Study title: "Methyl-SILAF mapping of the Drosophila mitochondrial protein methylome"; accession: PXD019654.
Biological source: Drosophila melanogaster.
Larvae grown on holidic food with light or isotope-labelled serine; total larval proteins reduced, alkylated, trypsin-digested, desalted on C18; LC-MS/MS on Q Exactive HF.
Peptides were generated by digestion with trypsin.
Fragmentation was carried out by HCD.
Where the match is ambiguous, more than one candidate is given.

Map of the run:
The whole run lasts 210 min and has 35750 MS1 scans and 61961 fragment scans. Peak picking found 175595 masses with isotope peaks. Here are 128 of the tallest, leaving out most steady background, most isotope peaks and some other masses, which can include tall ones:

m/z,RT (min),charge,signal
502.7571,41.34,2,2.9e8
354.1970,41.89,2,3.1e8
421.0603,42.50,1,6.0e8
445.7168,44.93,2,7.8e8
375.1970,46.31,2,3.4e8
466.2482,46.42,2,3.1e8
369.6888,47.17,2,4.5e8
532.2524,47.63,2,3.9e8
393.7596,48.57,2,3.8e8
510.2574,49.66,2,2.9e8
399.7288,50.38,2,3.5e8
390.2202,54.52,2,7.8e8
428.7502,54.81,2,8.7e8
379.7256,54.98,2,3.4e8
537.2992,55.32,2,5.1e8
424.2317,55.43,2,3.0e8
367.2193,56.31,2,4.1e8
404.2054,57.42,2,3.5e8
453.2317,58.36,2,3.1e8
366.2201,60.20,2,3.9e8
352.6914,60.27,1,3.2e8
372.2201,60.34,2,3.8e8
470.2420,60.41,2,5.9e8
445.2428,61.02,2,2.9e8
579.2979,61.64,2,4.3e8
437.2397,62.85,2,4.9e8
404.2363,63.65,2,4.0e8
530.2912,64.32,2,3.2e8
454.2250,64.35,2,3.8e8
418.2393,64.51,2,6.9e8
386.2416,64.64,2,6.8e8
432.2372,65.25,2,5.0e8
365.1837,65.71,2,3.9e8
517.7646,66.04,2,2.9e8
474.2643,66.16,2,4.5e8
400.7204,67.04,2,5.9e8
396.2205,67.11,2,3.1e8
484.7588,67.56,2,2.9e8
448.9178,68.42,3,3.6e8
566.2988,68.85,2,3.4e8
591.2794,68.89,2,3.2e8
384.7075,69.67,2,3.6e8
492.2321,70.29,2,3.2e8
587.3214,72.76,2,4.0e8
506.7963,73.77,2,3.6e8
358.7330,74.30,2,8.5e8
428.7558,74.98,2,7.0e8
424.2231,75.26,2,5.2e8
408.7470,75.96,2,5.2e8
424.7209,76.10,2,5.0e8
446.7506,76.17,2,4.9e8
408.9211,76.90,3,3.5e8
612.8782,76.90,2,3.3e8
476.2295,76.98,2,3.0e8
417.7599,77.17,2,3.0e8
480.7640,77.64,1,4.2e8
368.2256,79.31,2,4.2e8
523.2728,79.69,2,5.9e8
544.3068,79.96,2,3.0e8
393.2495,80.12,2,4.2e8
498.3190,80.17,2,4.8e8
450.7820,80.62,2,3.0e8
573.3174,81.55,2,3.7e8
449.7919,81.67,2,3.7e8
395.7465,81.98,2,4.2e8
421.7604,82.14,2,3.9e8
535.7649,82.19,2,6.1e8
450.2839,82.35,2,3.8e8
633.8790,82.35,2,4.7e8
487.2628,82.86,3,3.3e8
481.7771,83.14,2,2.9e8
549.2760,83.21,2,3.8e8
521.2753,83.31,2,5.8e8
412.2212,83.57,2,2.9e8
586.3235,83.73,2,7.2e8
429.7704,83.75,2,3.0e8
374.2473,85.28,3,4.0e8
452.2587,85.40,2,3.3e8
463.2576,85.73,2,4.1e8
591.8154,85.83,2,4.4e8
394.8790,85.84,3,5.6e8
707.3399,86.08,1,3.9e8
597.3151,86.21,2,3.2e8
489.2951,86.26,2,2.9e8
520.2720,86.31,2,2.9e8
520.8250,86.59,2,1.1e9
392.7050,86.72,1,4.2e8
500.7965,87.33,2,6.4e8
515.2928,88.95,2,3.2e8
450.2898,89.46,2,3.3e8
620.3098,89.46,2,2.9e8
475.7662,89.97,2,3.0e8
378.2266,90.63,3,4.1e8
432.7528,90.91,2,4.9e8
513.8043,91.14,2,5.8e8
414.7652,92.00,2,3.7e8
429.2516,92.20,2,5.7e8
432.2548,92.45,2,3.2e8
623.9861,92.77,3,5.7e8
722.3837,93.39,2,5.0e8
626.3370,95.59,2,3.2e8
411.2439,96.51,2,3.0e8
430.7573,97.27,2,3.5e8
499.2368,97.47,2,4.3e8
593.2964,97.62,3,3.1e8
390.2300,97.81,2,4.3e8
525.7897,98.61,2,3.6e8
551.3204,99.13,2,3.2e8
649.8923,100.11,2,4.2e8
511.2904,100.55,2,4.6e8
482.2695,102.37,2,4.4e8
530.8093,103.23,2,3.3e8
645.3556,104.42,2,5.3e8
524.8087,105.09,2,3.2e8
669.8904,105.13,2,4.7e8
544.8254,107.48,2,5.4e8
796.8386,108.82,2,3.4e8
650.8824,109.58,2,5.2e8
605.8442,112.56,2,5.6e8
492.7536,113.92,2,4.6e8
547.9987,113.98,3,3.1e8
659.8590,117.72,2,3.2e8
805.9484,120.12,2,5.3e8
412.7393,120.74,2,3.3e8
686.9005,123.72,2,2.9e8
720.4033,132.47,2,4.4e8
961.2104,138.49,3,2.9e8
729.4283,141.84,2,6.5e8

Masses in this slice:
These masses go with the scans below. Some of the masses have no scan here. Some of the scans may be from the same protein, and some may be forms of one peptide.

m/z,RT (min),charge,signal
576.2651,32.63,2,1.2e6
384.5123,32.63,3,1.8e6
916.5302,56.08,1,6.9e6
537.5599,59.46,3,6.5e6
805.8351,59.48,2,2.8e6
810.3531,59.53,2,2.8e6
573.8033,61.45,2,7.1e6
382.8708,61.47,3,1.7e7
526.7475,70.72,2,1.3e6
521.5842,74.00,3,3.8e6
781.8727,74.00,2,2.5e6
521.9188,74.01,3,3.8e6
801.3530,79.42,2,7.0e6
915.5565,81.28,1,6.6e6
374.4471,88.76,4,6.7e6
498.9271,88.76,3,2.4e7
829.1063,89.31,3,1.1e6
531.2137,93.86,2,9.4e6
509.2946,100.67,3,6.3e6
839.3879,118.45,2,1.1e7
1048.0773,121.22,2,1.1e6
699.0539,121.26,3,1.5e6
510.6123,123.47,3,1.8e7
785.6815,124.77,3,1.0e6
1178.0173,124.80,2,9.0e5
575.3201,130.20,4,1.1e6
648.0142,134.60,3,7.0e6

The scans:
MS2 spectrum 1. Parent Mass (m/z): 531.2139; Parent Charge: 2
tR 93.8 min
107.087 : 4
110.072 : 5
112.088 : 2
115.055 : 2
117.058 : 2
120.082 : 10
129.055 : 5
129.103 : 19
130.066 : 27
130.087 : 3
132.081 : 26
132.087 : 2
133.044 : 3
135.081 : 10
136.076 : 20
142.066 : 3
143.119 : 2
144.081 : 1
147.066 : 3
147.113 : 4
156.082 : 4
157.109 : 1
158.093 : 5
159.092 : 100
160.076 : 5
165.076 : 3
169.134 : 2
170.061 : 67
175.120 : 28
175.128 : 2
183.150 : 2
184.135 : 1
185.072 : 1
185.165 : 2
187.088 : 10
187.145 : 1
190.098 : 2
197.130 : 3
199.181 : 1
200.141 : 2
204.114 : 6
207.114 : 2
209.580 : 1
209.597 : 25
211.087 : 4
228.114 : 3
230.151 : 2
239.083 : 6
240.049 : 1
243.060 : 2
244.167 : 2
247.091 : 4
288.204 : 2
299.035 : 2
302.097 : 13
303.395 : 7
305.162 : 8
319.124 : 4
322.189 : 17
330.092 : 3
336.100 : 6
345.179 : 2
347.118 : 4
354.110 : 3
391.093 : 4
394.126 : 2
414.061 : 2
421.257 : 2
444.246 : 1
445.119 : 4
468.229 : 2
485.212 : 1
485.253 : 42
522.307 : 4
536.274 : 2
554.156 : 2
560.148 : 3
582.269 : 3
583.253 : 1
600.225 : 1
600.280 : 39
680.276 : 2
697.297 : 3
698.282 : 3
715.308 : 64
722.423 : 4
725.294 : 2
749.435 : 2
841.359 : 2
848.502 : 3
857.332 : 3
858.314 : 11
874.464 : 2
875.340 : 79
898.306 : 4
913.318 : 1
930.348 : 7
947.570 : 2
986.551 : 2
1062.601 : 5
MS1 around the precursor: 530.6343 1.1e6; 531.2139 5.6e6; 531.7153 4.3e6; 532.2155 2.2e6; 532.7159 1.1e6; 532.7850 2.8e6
What it could be:
- WC(cam)DDYFR (very strong)
Source protein: Oxygen-dependent coproporphyrinogen-III oxidase (Coprox, Q9V3D2)
Identified fragments: 175.120 y1, 322.189 y2, 485.253 y3, 600.280 y4, 715.308 y5, 875.340 y6, 347.118 b2, 157.109 y1-18, 158.093 y1-17, 305.162 y2-17, 468.229 y3-17, 582.269 y4-18, 583.253 y4-17, 697.297 y5-18, 698.282 y5-17, 857.332 y6-18, 858.314 y6-17, 319.124 a2, 391.093 internal C(cam)DD, 394.126 internal DDY, 554.156 internal C(cam)DDY, 112.088 immonium R-17, 120.082 immonium F, 133.044 immonium C(cam), 136.076 immonium Y, 159.092 immonium W

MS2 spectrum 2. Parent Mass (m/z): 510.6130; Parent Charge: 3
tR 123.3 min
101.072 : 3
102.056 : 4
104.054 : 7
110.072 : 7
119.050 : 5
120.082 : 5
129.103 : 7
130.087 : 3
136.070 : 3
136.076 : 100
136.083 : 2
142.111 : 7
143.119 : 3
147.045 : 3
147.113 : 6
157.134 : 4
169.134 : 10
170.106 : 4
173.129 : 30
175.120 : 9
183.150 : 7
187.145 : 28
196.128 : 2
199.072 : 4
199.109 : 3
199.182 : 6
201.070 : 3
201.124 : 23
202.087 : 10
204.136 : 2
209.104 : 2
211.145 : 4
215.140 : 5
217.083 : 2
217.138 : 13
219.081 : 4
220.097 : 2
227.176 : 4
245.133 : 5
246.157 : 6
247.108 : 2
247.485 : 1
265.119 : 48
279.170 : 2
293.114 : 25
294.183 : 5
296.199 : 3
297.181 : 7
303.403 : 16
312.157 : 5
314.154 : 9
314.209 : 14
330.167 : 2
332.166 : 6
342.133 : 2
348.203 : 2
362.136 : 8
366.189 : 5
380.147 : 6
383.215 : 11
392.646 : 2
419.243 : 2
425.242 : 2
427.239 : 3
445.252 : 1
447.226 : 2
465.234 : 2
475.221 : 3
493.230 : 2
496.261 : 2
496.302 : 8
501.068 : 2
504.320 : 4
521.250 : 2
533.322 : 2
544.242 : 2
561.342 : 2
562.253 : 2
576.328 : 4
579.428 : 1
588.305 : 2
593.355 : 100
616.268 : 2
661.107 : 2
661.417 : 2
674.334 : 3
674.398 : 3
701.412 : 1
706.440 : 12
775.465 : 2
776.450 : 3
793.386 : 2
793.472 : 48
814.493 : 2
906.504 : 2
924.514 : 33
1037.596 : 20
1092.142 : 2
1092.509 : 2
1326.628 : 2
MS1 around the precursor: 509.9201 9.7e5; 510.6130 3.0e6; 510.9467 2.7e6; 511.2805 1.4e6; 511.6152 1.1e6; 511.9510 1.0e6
What it could be:
- YESILMSLPLHAR (very strong)
Source protein: Oxygen-dependent coproporphyrinogen-III oxidase (Coprox, Q9V3D2)
Identified fragments: 175.120 y1, 246.157 y2, 383.215 y3, 496.302 y4, 593.355 y5, 297.181 y5^2, 706.440 y6, 793.472 y7, 924.514 y8, 1037.596 y9, 293.114 b2, 380.147 b3, 493.230 b4, 366.189 y3-17, 576.328 y5-17, 775.465 y7-18, 776.450 y7-17, 906.504 y8-18, 362.136 b3-18, 475.221 b4-18, 588.305 b5-18, 265.119 a2, 465.234 a4, 173.129 internal SI-28, 183.150 internal LP-28, 199.072 internal ES-18, 199.182 internal IL-28, 201.070 internal MS-18, 201.124 internal SI, 209.104 internal HA, 211.145 internal LP, 217.083 internal ES, 217.138 internal LM-28, 219.081 internal MS, 227.176 internal IL, 245.133 internal LM, 296.199 internal SIL-18, 312.157 internal ESI-18, 314.154 internal LMS-18, 314.209 internal SIL, 330.167 internal ESI, 332.166 internal LMS, 348.203 internal PLH, 419.243 internal PLHA, 445.252 internal SILM, 102.056 immonium E, 104.054 immonium M, 110.072 immonium H, 136.076 immonium Y

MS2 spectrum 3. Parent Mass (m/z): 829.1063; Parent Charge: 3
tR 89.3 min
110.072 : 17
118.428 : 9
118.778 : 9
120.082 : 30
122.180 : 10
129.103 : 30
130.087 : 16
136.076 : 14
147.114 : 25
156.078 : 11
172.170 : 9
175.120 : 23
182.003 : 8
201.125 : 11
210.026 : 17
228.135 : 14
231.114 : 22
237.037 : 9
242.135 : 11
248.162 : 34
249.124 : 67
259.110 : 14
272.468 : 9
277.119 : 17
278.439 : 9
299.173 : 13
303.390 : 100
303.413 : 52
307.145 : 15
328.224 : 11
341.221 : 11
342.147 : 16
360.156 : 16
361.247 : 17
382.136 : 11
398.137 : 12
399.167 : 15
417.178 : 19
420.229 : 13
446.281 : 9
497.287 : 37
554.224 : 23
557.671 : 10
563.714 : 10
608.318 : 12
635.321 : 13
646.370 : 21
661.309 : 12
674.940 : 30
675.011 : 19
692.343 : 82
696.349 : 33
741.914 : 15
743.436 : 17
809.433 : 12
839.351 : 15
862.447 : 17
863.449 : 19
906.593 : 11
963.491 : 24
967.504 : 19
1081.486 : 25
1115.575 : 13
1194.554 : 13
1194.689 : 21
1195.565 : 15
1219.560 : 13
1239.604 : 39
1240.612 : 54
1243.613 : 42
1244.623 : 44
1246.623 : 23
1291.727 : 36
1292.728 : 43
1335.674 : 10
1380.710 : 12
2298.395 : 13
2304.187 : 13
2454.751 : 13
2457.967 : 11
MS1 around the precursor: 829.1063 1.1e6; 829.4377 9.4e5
What it could be:
- EDHATPSTIELPPPEKPEGVITK (very strong)
Source protein: GEO12235p1 (Mia40, Q9VAA6)
Identified fragments: 147.114 y1, 248.162 y2, 361.247 y3, 646.370 y6, 743.436 y7, 1194.689 y11, 1291.727 y12, 382.136 b3, 554.224 b5, 839.351 b8, 1081.486 b10, 1194.554 b11, 129.103 y1-18, 130.087 y1-17, 110.072 immonium H, 1195.565 b11 iso1, 1292.728 y12 iso1

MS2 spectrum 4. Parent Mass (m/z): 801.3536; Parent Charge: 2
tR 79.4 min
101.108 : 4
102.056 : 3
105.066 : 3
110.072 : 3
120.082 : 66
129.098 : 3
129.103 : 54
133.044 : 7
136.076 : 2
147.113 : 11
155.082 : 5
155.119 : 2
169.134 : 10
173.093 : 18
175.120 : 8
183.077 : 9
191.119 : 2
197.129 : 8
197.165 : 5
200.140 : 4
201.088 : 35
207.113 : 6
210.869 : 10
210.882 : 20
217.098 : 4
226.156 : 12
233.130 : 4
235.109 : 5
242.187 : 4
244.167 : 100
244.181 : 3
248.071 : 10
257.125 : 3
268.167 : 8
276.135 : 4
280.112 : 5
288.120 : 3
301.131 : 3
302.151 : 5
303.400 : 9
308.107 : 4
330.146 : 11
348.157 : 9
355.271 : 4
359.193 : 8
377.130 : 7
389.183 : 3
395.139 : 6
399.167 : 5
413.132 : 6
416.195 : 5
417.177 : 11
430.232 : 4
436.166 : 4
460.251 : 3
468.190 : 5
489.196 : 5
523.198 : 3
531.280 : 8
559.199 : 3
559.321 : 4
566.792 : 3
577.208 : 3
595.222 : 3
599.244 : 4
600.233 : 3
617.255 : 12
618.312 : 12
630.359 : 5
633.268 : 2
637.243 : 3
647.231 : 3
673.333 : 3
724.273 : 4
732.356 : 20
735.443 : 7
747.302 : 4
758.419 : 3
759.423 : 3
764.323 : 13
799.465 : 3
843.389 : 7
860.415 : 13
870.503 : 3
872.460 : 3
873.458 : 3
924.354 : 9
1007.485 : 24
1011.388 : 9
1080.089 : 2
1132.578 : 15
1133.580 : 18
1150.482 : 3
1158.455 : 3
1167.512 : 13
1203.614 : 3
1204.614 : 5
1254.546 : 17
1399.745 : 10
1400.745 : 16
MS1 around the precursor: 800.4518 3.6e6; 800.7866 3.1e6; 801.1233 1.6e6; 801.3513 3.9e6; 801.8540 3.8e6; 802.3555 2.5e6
What it could be:
- EAFSC(cam)FQNSTADPK (very strong)
Source protein: GEO12235p1 (Mia40, Q9VAA6)
Identified fragments: 147.113 y1, 244.167 y2, 359.193 y3, 430.232 y4, 531.280 y5, 618.312 y6, 732.356 y7, 860.415 y8, 1007.485 y9, 1167.512 y10, 1254.546 y11, 201.088 b2, 348.157 b3, 595.222 b5, 129.103 y1-18, 226.156 y2-18, 843.389 y8-17, 1150.482 y10-17, 183.077 b2-18, 330.146 b3-18, 417.177 b4-18, 577.208 b5-18, 724.273 b6-18, 102.056 a1, 173.093 a2, 207.113 internal FS-28, 217.098 internal FS-18, 235.109 internal FS, 248.071 internal SC(cam), 276.135 internal FQ, 280.112 internal C(cam)F-28, 288.120 internal TAD, 308.107 internal C(cam)F, 377.130 internal FSC(cam)-18, 395.139 internal FSC(cam), 436.166 internal C(cam)FQ, 523.198 internal SC(cam)FQ, 101.108 immonium K, 120.082 immonium F, 133.044 immonium C(cam)

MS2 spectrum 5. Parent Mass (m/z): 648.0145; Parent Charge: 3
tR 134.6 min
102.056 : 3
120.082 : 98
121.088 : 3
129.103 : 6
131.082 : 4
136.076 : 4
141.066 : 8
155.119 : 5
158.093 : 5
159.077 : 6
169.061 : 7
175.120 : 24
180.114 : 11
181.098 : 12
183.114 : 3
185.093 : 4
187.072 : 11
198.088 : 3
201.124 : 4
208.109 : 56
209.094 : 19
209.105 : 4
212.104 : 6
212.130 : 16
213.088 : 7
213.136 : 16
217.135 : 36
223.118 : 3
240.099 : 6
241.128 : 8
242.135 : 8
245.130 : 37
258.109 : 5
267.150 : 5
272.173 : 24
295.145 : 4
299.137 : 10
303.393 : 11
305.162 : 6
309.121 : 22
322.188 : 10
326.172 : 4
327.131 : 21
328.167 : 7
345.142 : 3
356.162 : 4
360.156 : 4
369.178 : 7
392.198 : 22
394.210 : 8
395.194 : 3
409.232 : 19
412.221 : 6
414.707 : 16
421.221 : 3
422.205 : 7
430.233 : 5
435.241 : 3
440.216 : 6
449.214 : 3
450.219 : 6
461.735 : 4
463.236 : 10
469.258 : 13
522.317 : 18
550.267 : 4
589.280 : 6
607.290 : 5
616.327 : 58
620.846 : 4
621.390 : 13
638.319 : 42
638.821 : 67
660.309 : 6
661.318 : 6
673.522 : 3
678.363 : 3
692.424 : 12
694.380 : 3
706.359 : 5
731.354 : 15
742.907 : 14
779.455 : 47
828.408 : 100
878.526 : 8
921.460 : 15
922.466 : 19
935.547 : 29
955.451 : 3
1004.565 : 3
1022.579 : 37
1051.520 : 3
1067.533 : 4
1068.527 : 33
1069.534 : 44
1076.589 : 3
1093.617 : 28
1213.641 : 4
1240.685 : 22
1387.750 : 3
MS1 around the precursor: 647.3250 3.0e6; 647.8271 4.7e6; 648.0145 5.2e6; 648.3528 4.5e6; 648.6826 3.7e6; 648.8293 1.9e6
What it could be:
- EGASLPFFASGVSAVIHPR (very strong)
Source protein: Oxygen-dependent coproporphyrinogen-III oxidase (Coprox, Q9V3D2)
Identified fragments: 175.120 y1, 272.173 y2, 409.232 y3, 522.317 y4, 621.390 y5, 692.424 y6, 779.455 y7, 878.526 y8, 935.547 y9, 1022.579 y10, 1093.617 y11, 1240.685 y12, 620.846 y12^2, 1387.750 y13, 694.380 y13^2, 742.907 y14^2, 187.072 b2, 258.109 b3, 345.142 b4, 158.093 y1-17, 1004.565 y10-18, 1076.589 y11-17, 169.061 b2-18, 240.099 b3-18, 327.131 b4-18, 440.216 b5-18, 102.056 a1, 159.077 a2, 392.198 internal PFF, 463.236 internal PFFA, 550.267 internal PFFAS, 607.290 internal PFFASG, 120.082 immonium F

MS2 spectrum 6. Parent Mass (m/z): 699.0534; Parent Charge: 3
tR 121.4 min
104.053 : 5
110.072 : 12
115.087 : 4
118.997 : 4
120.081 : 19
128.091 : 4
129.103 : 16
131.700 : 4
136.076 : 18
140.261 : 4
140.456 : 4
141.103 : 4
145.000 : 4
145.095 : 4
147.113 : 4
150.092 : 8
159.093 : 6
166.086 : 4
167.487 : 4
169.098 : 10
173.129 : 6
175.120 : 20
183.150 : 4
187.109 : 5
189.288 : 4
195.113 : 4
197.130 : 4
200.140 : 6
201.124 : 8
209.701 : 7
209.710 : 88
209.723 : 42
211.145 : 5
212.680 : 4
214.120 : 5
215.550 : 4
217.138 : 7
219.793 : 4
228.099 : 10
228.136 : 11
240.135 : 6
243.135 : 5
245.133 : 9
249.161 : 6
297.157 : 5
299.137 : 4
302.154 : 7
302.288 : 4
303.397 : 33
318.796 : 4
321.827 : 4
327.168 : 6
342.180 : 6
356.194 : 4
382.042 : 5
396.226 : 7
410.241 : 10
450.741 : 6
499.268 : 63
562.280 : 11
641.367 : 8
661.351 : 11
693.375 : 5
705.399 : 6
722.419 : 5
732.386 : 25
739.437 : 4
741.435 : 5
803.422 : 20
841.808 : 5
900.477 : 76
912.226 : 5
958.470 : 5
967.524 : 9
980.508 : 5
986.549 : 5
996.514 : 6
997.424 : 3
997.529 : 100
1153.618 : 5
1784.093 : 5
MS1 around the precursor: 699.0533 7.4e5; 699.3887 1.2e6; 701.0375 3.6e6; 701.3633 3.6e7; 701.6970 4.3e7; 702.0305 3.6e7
What it could be:
- AGVNISVVTGSLPPAAVQQMR (very strong)
Source protein: Oxygen-dependent coproporphyrinogen-III oxidase (Coprox, Q9V3D2)
Identified fragments: 175.120 y1, 562.280 y4, 661.351 y5, 732.386 y6, 803.422 y7, 900.477 y8, 450.741 y8^2, 997.529 y9, 499.268 y9^2, 228.136 b3, 342.180 b4, 641.367 b7, 980.508 y9-17, 722.419 b8-18, 967.524 b11-18, 200.140 a3, 693.375 precursor-17^3, 141.103 internal PA-28, 169.098 internal PA, 173.129 internal IS-28, 183.150 internal LP-28, 187.109 internal SV, 195.113 internal PP, 201.124 internal IS, 211.145 internal LP, 214.120 internal VN, 240.135 internal PAA, 356.194 internal VQQ, 104.053 immonium M

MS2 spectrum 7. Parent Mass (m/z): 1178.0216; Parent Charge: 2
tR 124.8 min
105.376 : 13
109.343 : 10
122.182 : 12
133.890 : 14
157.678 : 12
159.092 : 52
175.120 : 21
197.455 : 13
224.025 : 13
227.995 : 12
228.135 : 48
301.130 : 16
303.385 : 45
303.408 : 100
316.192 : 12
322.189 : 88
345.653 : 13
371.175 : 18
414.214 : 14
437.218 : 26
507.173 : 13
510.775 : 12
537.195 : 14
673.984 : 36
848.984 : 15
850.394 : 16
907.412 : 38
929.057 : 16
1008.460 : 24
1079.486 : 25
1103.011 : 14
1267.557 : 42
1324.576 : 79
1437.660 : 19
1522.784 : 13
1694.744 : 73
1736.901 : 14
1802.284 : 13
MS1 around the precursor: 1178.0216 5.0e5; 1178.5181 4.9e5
What it could be:
- INWSC(cam)PC(cam)LGGMATGPC(cam)GVDFR (very strong)
Source protein: GEO12235p1 (Mia40, Q9VAA6)
Identified fragments: 175.120 y1, 322.189 y2, 437.218 y3, 850.394 y7, 907.412 y8, 1008.460 y9, 1079.486 y10, 1267.557 y12, 1324.576 y13, 1437.660 y14, 1694.744 y16, 228.135 b2, 414.214 b3, 301.130 internal NW, 371.175 internal PC(cam)L, 159.092 immonium W

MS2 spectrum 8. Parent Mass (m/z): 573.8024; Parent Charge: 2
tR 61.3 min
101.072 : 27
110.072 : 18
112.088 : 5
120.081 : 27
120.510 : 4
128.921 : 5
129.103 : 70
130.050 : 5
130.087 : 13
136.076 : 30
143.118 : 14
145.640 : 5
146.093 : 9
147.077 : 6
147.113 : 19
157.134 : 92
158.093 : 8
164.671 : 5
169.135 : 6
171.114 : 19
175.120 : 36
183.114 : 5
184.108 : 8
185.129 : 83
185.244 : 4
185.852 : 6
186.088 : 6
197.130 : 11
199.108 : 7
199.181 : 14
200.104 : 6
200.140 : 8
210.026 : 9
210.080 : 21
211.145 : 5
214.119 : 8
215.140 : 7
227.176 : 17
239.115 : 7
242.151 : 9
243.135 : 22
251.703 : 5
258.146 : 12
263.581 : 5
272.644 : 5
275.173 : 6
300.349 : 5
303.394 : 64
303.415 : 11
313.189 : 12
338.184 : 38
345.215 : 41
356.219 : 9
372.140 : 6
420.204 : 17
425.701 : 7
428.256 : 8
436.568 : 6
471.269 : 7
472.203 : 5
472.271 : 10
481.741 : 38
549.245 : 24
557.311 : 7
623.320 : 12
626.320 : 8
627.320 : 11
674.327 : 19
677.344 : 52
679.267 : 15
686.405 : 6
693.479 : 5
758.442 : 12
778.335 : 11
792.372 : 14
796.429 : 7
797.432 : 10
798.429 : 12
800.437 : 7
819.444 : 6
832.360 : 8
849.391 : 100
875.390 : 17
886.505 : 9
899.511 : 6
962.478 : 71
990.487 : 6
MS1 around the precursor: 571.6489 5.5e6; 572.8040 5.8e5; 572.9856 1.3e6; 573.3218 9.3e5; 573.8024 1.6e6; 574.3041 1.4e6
What it could be:
- ALLGDKENMR (very strong)
Source protein: Oxygen-dependent coproporphyrinogen-III oxidase (Coprox, Q9V3D2)
Identified fragments: 175.120 y1, 420.204 y3, 549.245 y4, 677.344 y5, 792.372 y6, 849.391 y7, 962.478 y8, 481.741 y8^2, 185.129 b2, 158.093 y1-17, 832.360 y7-17, 157.134 a2, 112.088 immonium R-17

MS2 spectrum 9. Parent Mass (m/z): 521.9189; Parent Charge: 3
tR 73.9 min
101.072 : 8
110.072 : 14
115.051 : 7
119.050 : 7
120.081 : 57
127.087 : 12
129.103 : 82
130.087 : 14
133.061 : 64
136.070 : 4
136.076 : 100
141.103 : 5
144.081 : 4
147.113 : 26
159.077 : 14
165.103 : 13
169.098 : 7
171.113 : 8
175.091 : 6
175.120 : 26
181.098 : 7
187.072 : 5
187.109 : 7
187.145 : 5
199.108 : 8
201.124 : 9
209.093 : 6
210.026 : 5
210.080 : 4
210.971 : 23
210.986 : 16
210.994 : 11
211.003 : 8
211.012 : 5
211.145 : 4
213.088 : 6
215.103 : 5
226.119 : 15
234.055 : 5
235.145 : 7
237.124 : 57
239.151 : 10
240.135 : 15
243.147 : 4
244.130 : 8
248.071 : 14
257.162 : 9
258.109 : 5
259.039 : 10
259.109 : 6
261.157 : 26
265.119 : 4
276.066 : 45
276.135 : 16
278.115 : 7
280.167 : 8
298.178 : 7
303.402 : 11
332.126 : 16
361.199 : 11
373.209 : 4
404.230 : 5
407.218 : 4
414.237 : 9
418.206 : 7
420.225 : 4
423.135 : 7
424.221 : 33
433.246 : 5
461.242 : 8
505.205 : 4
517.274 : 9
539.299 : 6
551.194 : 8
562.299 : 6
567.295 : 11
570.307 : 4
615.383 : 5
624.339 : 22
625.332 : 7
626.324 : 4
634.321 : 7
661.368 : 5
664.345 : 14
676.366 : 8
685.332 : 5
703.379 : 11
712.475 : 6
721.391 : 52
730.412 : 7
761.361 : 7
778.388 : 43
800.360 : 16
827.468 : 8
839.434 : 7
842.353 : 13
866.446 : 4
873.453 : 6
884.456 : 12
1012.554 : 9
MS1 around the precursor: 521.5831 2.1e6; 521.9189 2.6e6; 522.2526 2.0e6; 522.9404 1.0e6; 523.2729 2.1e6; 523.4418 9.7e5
What it could be:
- DC(cam)FQKYPTVYNK isolated at M+1 (very strong)
Source protein: GEO12235p1 (Mia40, Q9VAA6)
Identified fragments: 147.113 y1, 261.157 y2, 424.221 y3, 624.339 y5, 721.391 y6, 361.199 y6^2, 884.456 y7, 1012.554 y8, 276.066 b2, 423.135 b3, 551.194 b4, 842.353 b6, 129.103 y1-18, 130.087 y1-17, 243.147 y2-18, 244.130 y2-17, 703.379 y6-18, 866.446 y7-18, 562.299 y9-17^2, 248.071 a2, 280.167 internal PTV-18, 298.178 internal PTV, 404.230 internal FQK, 420.225 internal QKY, 461.242 internal YPTV, 567.295 internal FQKY, 101.072 immonium Q, 120.081 immonium F, 136.076 immonium Y

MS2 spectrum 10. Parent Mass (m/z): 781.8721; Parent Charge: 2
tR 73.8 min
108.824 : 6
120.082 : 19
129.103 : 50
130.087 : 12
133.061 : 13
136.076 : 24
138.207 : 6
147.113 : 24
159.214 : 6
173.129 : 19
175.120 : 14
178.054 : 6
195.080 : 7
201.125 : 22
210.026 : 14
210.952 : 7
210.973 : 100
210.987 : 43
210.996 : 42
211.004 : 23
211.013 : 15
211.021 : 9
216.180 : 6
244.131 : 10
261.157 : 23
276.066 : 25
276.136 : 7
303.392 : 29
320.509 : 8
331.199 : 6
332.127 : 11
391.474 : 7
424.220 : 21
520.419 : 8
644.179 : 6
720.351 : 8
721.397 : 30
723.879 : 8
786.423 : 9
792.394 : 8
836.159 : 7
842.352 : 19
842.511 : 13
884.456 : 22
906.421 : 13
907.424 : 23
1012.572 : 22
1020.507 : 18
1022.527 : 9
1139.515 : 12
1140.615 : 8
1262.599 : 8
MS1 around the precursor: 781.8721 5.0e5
What it could be:
- DC(cam)FQKYPTVYNK (very strong)
Source protein: GEO12235p1 (Mia40, Q9VAA6)
Identified fragments: 147.113 y1, 261.157 y2, 424.220 y3, 721.397 y6, 884.456 y7, 1140.615 y9, 276.066 b2, 842.352 b6, 1139.515 b9, 129.103 y1-18, 130.087 y1-17, 244.131 y2-17, 120.082 immonium F, 136.076 immonium Y

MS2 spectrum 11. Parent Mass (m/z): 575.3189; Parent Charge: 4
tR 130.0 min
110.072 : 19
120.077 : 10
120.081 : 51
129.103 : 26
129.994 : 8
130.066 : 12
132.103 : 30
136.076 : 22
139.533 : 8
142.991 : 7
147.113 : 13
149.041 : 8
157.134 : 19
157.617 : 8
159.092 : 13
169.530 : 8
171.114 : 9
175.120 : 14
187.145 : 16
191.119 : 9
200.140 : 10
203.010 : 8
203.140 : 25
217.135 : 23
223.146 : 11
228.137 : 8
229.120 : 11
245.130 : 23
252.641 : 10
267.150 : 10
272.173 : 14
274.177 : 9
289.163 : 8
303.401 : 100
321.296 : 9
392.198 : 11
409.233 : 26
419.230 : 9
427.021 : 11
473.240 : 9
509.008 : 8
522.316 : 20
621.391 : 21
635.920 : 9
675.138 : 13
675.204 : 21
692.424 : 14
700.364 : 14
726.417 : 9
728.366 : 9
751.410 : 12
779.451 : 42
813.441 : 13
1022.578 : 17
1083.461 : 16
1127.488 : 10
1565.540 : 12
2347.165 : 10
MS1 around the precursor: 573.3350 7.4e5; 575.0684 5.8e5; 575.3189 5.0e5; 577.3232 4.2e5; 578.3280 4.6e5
What it could be:
- NLKEGASLPFFASGVSAVIHPR isolated at M+1 (very strong)
Source protein: Oxygen-dependent coproporphyrinogen-III oxidase (Coprox, Q9V3D2)
Identified fragments: 175.120 y1, 272.173 y2, 409.233 y3, 522.316 y4, 621.391 y5, 692.424 y6, 779.451 y7, 1022.578 y10, 228.137 b2, 700.364 b7, 813.441 b8, 200.140 a2, 392.198 internal PFF, 110.072 immonium H, 120.081 immonium F

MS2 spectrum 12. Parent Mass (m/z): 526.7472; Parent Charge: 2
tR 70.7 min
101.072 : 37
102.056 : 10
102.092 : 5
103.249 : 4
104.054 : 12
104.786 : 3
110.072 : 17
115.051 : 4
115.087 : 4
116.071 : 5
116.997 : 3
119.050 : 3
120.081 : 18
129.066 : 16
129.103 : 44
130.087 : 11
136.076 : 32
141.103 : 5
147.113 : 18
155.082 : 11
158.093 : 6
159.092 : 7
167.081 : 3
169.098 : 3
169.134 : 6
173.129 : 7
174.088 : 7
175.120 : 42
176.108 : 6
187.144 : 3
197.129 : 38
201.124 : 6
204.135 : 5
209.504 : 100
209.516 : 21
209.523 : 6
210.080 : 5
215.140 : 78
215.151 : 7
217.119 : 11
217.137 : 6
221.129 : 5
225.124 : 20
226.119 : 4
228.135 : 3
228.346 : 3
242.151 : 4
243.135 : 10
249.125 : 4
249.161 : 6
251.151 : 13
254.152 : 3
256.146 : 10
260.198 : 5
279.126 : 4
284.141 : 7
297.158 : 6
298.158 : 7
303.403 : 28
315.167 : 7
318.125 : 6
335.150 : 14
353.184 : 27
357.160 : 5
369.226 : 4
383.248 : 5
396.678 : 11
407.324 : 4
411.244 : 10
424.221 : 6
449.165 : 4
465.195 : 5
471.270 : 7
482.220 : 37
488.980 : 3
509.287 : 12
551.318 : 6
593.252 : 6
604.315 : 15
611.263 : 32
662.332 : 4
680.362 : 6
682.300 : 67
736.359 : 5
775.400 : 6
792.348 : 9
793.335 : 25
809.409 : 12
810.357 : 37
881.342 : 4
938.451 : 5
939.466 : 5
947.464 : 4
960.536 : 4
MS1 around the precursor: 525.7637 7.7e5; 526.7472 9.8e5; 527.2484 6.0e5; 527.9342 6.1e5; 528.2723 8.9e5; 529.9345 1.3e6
What it could be:
- EIQAEFC(cam)R (very strong)
Source protein: Oxygen-dependent coproporphyrinogen-III oxidase (Coprox, Q9V3D2)
Identified fragments: 175.120 y1, 335.150 y2, 482.220 y3, 611.263 y4, 682.300 y5, 810.357 y6, 243.135 b2, 158.093 y1-17, 318.125 y2-17, 465.195 y3-17, 593.252 y4-18, 792.348 y6-18, 793.335 y6-17, 396.678 y6-18^2, 225.124 b2-18, 353.184 b3-18, 424.221 b4-18, 102.056 a1, 215.140 a2, 101.072 immonium Q, 120.081 immonium F

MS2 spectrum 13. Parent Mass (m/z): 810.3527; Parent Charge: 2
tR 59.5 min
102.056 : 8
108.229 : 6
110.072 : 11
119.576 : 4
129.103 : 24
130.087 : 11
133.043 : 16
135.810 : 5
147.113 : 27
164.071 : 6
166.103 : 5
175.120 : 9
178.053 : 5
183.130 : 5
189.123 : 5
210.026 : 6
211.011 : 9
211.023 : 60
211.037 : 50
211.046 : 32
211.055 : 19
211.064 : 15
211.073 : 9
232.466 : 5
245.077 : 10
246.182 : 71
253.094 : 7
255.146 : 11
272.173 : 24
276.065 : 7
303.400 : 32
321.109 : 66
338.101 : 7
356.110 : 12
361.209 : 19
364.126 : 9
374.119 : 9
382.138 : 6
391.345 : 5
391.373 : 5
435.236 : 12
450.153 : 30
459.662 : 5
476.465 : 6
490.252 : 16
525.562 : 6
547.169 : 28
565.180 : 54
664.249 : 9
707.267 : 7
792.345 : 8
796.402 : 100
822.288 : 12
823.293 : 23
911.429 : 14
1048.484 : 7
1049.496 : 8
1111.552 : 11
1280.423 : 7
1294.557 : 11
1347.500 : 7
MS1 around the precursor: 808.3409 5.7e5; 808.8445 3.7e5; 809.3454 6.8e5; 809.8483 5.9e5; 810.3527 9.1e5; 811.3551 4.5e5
What it could be: none found

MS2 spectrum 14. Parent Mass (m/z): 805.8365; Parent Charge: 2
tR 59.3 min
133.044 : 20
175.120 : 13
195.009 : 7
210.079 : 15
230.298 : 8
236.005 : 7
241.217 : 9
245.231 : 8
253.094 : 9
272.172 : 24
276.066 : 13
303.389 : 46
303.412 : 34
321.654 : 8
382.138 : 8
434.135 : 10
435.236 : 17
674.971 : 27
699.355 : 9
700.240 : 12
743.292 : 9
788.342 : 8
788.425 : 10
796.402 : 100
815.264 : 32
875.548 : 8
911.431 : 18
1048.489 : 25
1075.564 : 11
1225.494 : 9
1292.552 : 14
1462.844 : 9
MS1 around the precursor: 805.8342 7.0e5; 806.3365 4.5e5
What it could be:
- SAC(cam)DEHDPTYYPR (very strong)
Source protein: Oxygen-dependent coproporphyrinogen-III oxidase (Coprox, Q9V3D2)
Identified fragments: 175.120 y1, 272.172 y2, 435.236 y3, 699.355 y5, 796.402 y6, 911.431 y7, 1048.489 y8, 1292.552 y10, 434.135 b4, 700.240 b6, 815.264 b7, 253.094 internal HD, 276.066 internal C(cam)D, 382.138 internal DEH, 133.044 immonium C(cam)

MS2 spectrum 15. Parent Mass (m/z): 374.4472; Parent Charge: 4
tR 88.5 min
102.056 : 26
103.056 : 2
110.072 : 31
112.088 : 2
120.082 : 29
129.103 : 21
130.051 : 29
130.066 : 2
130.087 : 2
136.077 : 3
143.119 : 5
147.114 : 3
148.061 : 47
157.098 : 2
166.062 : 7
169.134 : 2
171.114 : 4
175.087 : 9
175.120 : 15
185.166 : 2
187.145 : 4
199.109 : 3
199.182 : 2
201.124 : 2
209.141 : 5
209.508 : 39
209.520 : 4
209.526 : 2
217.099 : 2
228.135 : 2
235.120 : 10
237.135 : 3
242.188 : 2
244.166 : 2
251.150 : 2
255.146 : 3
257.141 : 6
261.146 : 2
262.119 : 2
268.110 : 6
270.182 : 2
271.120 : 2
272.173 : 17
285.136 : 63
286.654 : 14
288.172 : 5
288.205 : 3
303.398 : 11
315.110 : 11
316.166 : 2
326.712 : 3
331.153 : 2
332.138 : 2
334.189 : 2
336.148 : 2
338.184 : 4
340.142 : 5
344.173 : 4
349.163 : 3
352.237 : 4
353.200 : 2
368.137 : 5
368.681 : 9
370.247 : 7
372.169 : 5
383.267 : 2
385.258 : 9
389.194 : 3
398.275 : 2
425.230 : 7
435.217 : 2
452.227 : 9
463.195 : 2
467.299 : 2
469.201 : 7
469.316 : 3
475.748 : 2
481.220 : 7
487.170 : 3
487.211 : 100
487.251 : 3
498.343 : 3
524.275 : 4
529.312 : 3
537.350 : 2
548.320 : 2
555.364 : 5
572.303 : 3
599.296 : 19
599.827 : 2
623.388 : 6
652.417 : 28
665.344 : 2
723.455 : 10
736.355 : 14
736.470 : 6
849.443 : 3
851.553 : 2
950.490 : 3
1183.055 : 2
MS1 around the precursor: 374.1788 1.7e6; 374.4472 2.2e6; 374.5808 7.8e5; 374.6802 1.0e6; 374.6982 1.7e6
What it could be:
- NPHVPTIHFNYR (very strong)
Source protein: Oxygen-dependent coproporphyrinogen-III oxidase (Coprox, Q9V3D2)
Identified fragments: 175.120 y1, 338.184 y2, 452.227 y3, 599.296 y4, 736.355 y5, 368.681 y5^2, 849.443 y6, 950.490 y7, 475.748 y7^2, 524.275 y8^2, 349.163 b3, 175.087 b3^2, 331.153 b3-18, 332.138 b3-17, 334.189 internal PHV, 110.072 immonium H, 112.088 immonium R-17, 120.082 immonium F, 136.077 immonium Y
Likely co-fragmented peptide: VGIKAPGIIPR, charge 3, m/z 374.25; its peaks: 157.098 b2, 270.182 b3, 272.173 y2, 385.258 y3, 398.275 b4, 469.316 b5, 498.343 y4, 555.364 y5, 623.388 b7, 652.417 y6, 723.455 y7, 736.470 b8, 851.553 y8

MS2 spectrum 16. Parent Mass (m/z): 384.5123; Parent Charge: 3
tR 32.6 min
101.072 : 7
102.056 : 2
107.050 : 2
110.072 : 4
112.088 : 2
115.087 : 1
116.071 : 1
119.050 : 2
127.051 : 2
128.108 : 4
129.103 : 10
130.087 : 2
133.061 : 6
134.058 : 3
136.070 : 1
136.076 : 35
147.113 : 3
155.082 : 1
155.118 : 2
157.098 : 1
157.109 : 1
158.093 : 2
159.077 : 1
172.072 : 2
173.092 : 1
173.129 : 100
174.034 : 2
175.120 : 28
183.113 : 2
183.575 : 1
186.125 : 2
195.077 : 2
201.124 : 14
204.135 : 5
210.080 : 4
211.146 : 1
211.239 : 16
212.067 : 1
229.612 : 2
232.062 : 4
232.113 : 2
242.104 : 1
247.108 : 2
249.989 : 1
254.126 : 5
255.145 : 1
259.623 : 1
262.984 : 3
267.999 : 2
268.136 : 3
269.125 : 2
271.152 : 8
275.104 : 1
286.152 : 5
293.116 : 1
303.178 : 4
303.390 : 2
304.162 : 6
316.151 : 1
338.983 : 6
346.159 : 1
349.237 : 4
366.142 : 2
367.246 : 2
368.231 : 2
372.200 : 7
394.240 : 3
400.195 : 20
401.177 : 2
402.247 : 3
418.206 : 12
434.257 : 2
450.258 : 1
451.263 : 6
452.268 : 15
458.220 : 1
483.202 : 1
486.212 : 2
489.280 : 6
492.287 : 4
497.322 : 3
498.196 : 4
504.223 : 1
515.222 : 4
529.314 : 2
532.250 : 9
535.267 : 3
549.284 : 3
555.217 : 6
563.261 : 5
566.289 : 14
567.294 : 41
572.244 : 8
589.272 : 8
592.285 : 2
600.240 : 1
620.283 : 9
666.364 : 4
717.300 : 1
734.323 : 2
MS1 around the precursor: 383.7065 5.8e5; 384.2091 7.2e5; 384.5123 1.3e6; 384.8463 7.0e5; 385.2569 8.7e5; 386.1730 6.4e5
What it could be:
- NREYGNNER (very strong)
Source protein: Oxygen-dependent coproporphyrinogen-III oxidase (Coprox, Q9V3D2)
Identified fragments: 175.120 y1, 304.162 y2, 418.206 y3, 532.250 y4, 589.272 y5, 271.152 b2, 400.195 b3, 563.261 b4, 620.283 b5, 734.323 b6, 157.109 y1-18, 158.093 y1-17, 286.152 y2-18, 401.177 y3-17, 515.222 y4-17, 572.244 y5-17, 254.126 b2-17, 717.300 b6-17, 372.200 a3, 535.267 a4, 592.285 a5, 102.056 immonium E, 112.088 immonium R-17, 136.076 immonium Y

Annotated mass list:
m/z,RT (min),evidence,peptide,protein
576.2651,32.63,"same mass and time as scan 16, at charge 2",NREYGNNER,Coprox
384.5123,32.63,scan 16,NREYGNNER,Coprox
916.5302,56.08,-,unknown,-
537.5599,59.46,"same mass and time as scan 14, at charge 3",SAC(cam)DEHDPTYYPR,Coprox
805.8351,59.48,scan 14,SAC(cam)DEHDPTYYPR,Coprox
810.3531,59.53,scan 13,unknown,-
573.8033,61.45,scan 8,ALLGDKENMR,Coprox
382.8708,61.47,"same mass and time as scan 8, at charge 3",ALLGDKENMR,Coprox
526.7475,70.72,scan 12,EIQAEFC(cam)R,Coprox
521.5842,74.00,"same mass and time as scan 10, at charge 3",DC(cam)FQKYPTVYNK,Mia40
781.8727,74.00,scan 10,DC(cam)FQKYPTVYNK,Mia40
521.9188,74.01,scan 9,DC(cam)FQKYPTVYNK isolated at M+1,Mia40
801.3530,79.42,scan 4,EAFSC(cam)FQNSTADPK,Mia40
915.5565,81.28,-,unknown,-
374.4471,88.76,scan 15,NPHVPTIHFNYR,Coprox
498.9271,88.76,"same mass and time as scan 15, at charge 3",NPHVPTIHFNYR,Coprox
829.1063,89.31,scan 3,EDHATPSTIELPPPEKPEGVITK,Mia40
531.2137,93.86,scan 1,WC(cam)DDYFR,Coprox
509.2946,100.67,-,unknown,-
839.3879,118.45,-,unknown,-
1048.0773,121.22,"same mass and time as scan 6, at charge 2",AGVNISVVTGSLPPAAVQQMR,Coprox
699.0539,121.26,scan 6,AGVNISVVTGSLPPAAVQQMR,Coprox
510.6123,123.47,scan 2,YESILMSLPLHAR,Coprox
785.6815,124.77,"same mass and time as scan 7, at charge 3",INWSC(cam)PC(cam)LGGMATGPC(cam)GVDFR,Mia40
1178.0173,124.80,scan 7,INWSC(cam)PC(cam)LGGMATGPC(cam)GVDFR,Mia40
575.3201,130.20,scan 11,NLKEGASLPFFASGVSAVIHPR isolated at M+1,Coprox
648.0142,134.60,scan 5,EGASLPFFASGVSAVIHPR,Coprox

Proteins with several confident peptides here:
- Scans 1, 2, 5, 6, 8, 11, 12, 14, 15 and 16: 10 peptides of Oxygen-dependent coproporphyrinogen-III oxidase (Coprox, Q9V3D2). These scans cover residues 77-86, 95-102, 141-161, 166-199, 239-251, 255-261, 311-319 and 351-363 of its 390 residues.
- Scans 3, 4, 7, 9 and 10: 4 peptides of GEO12235p1 (Mia40, Q9VAA6). These scans cover residues 20-42, 46-80 and 93-104 of its 158 residues.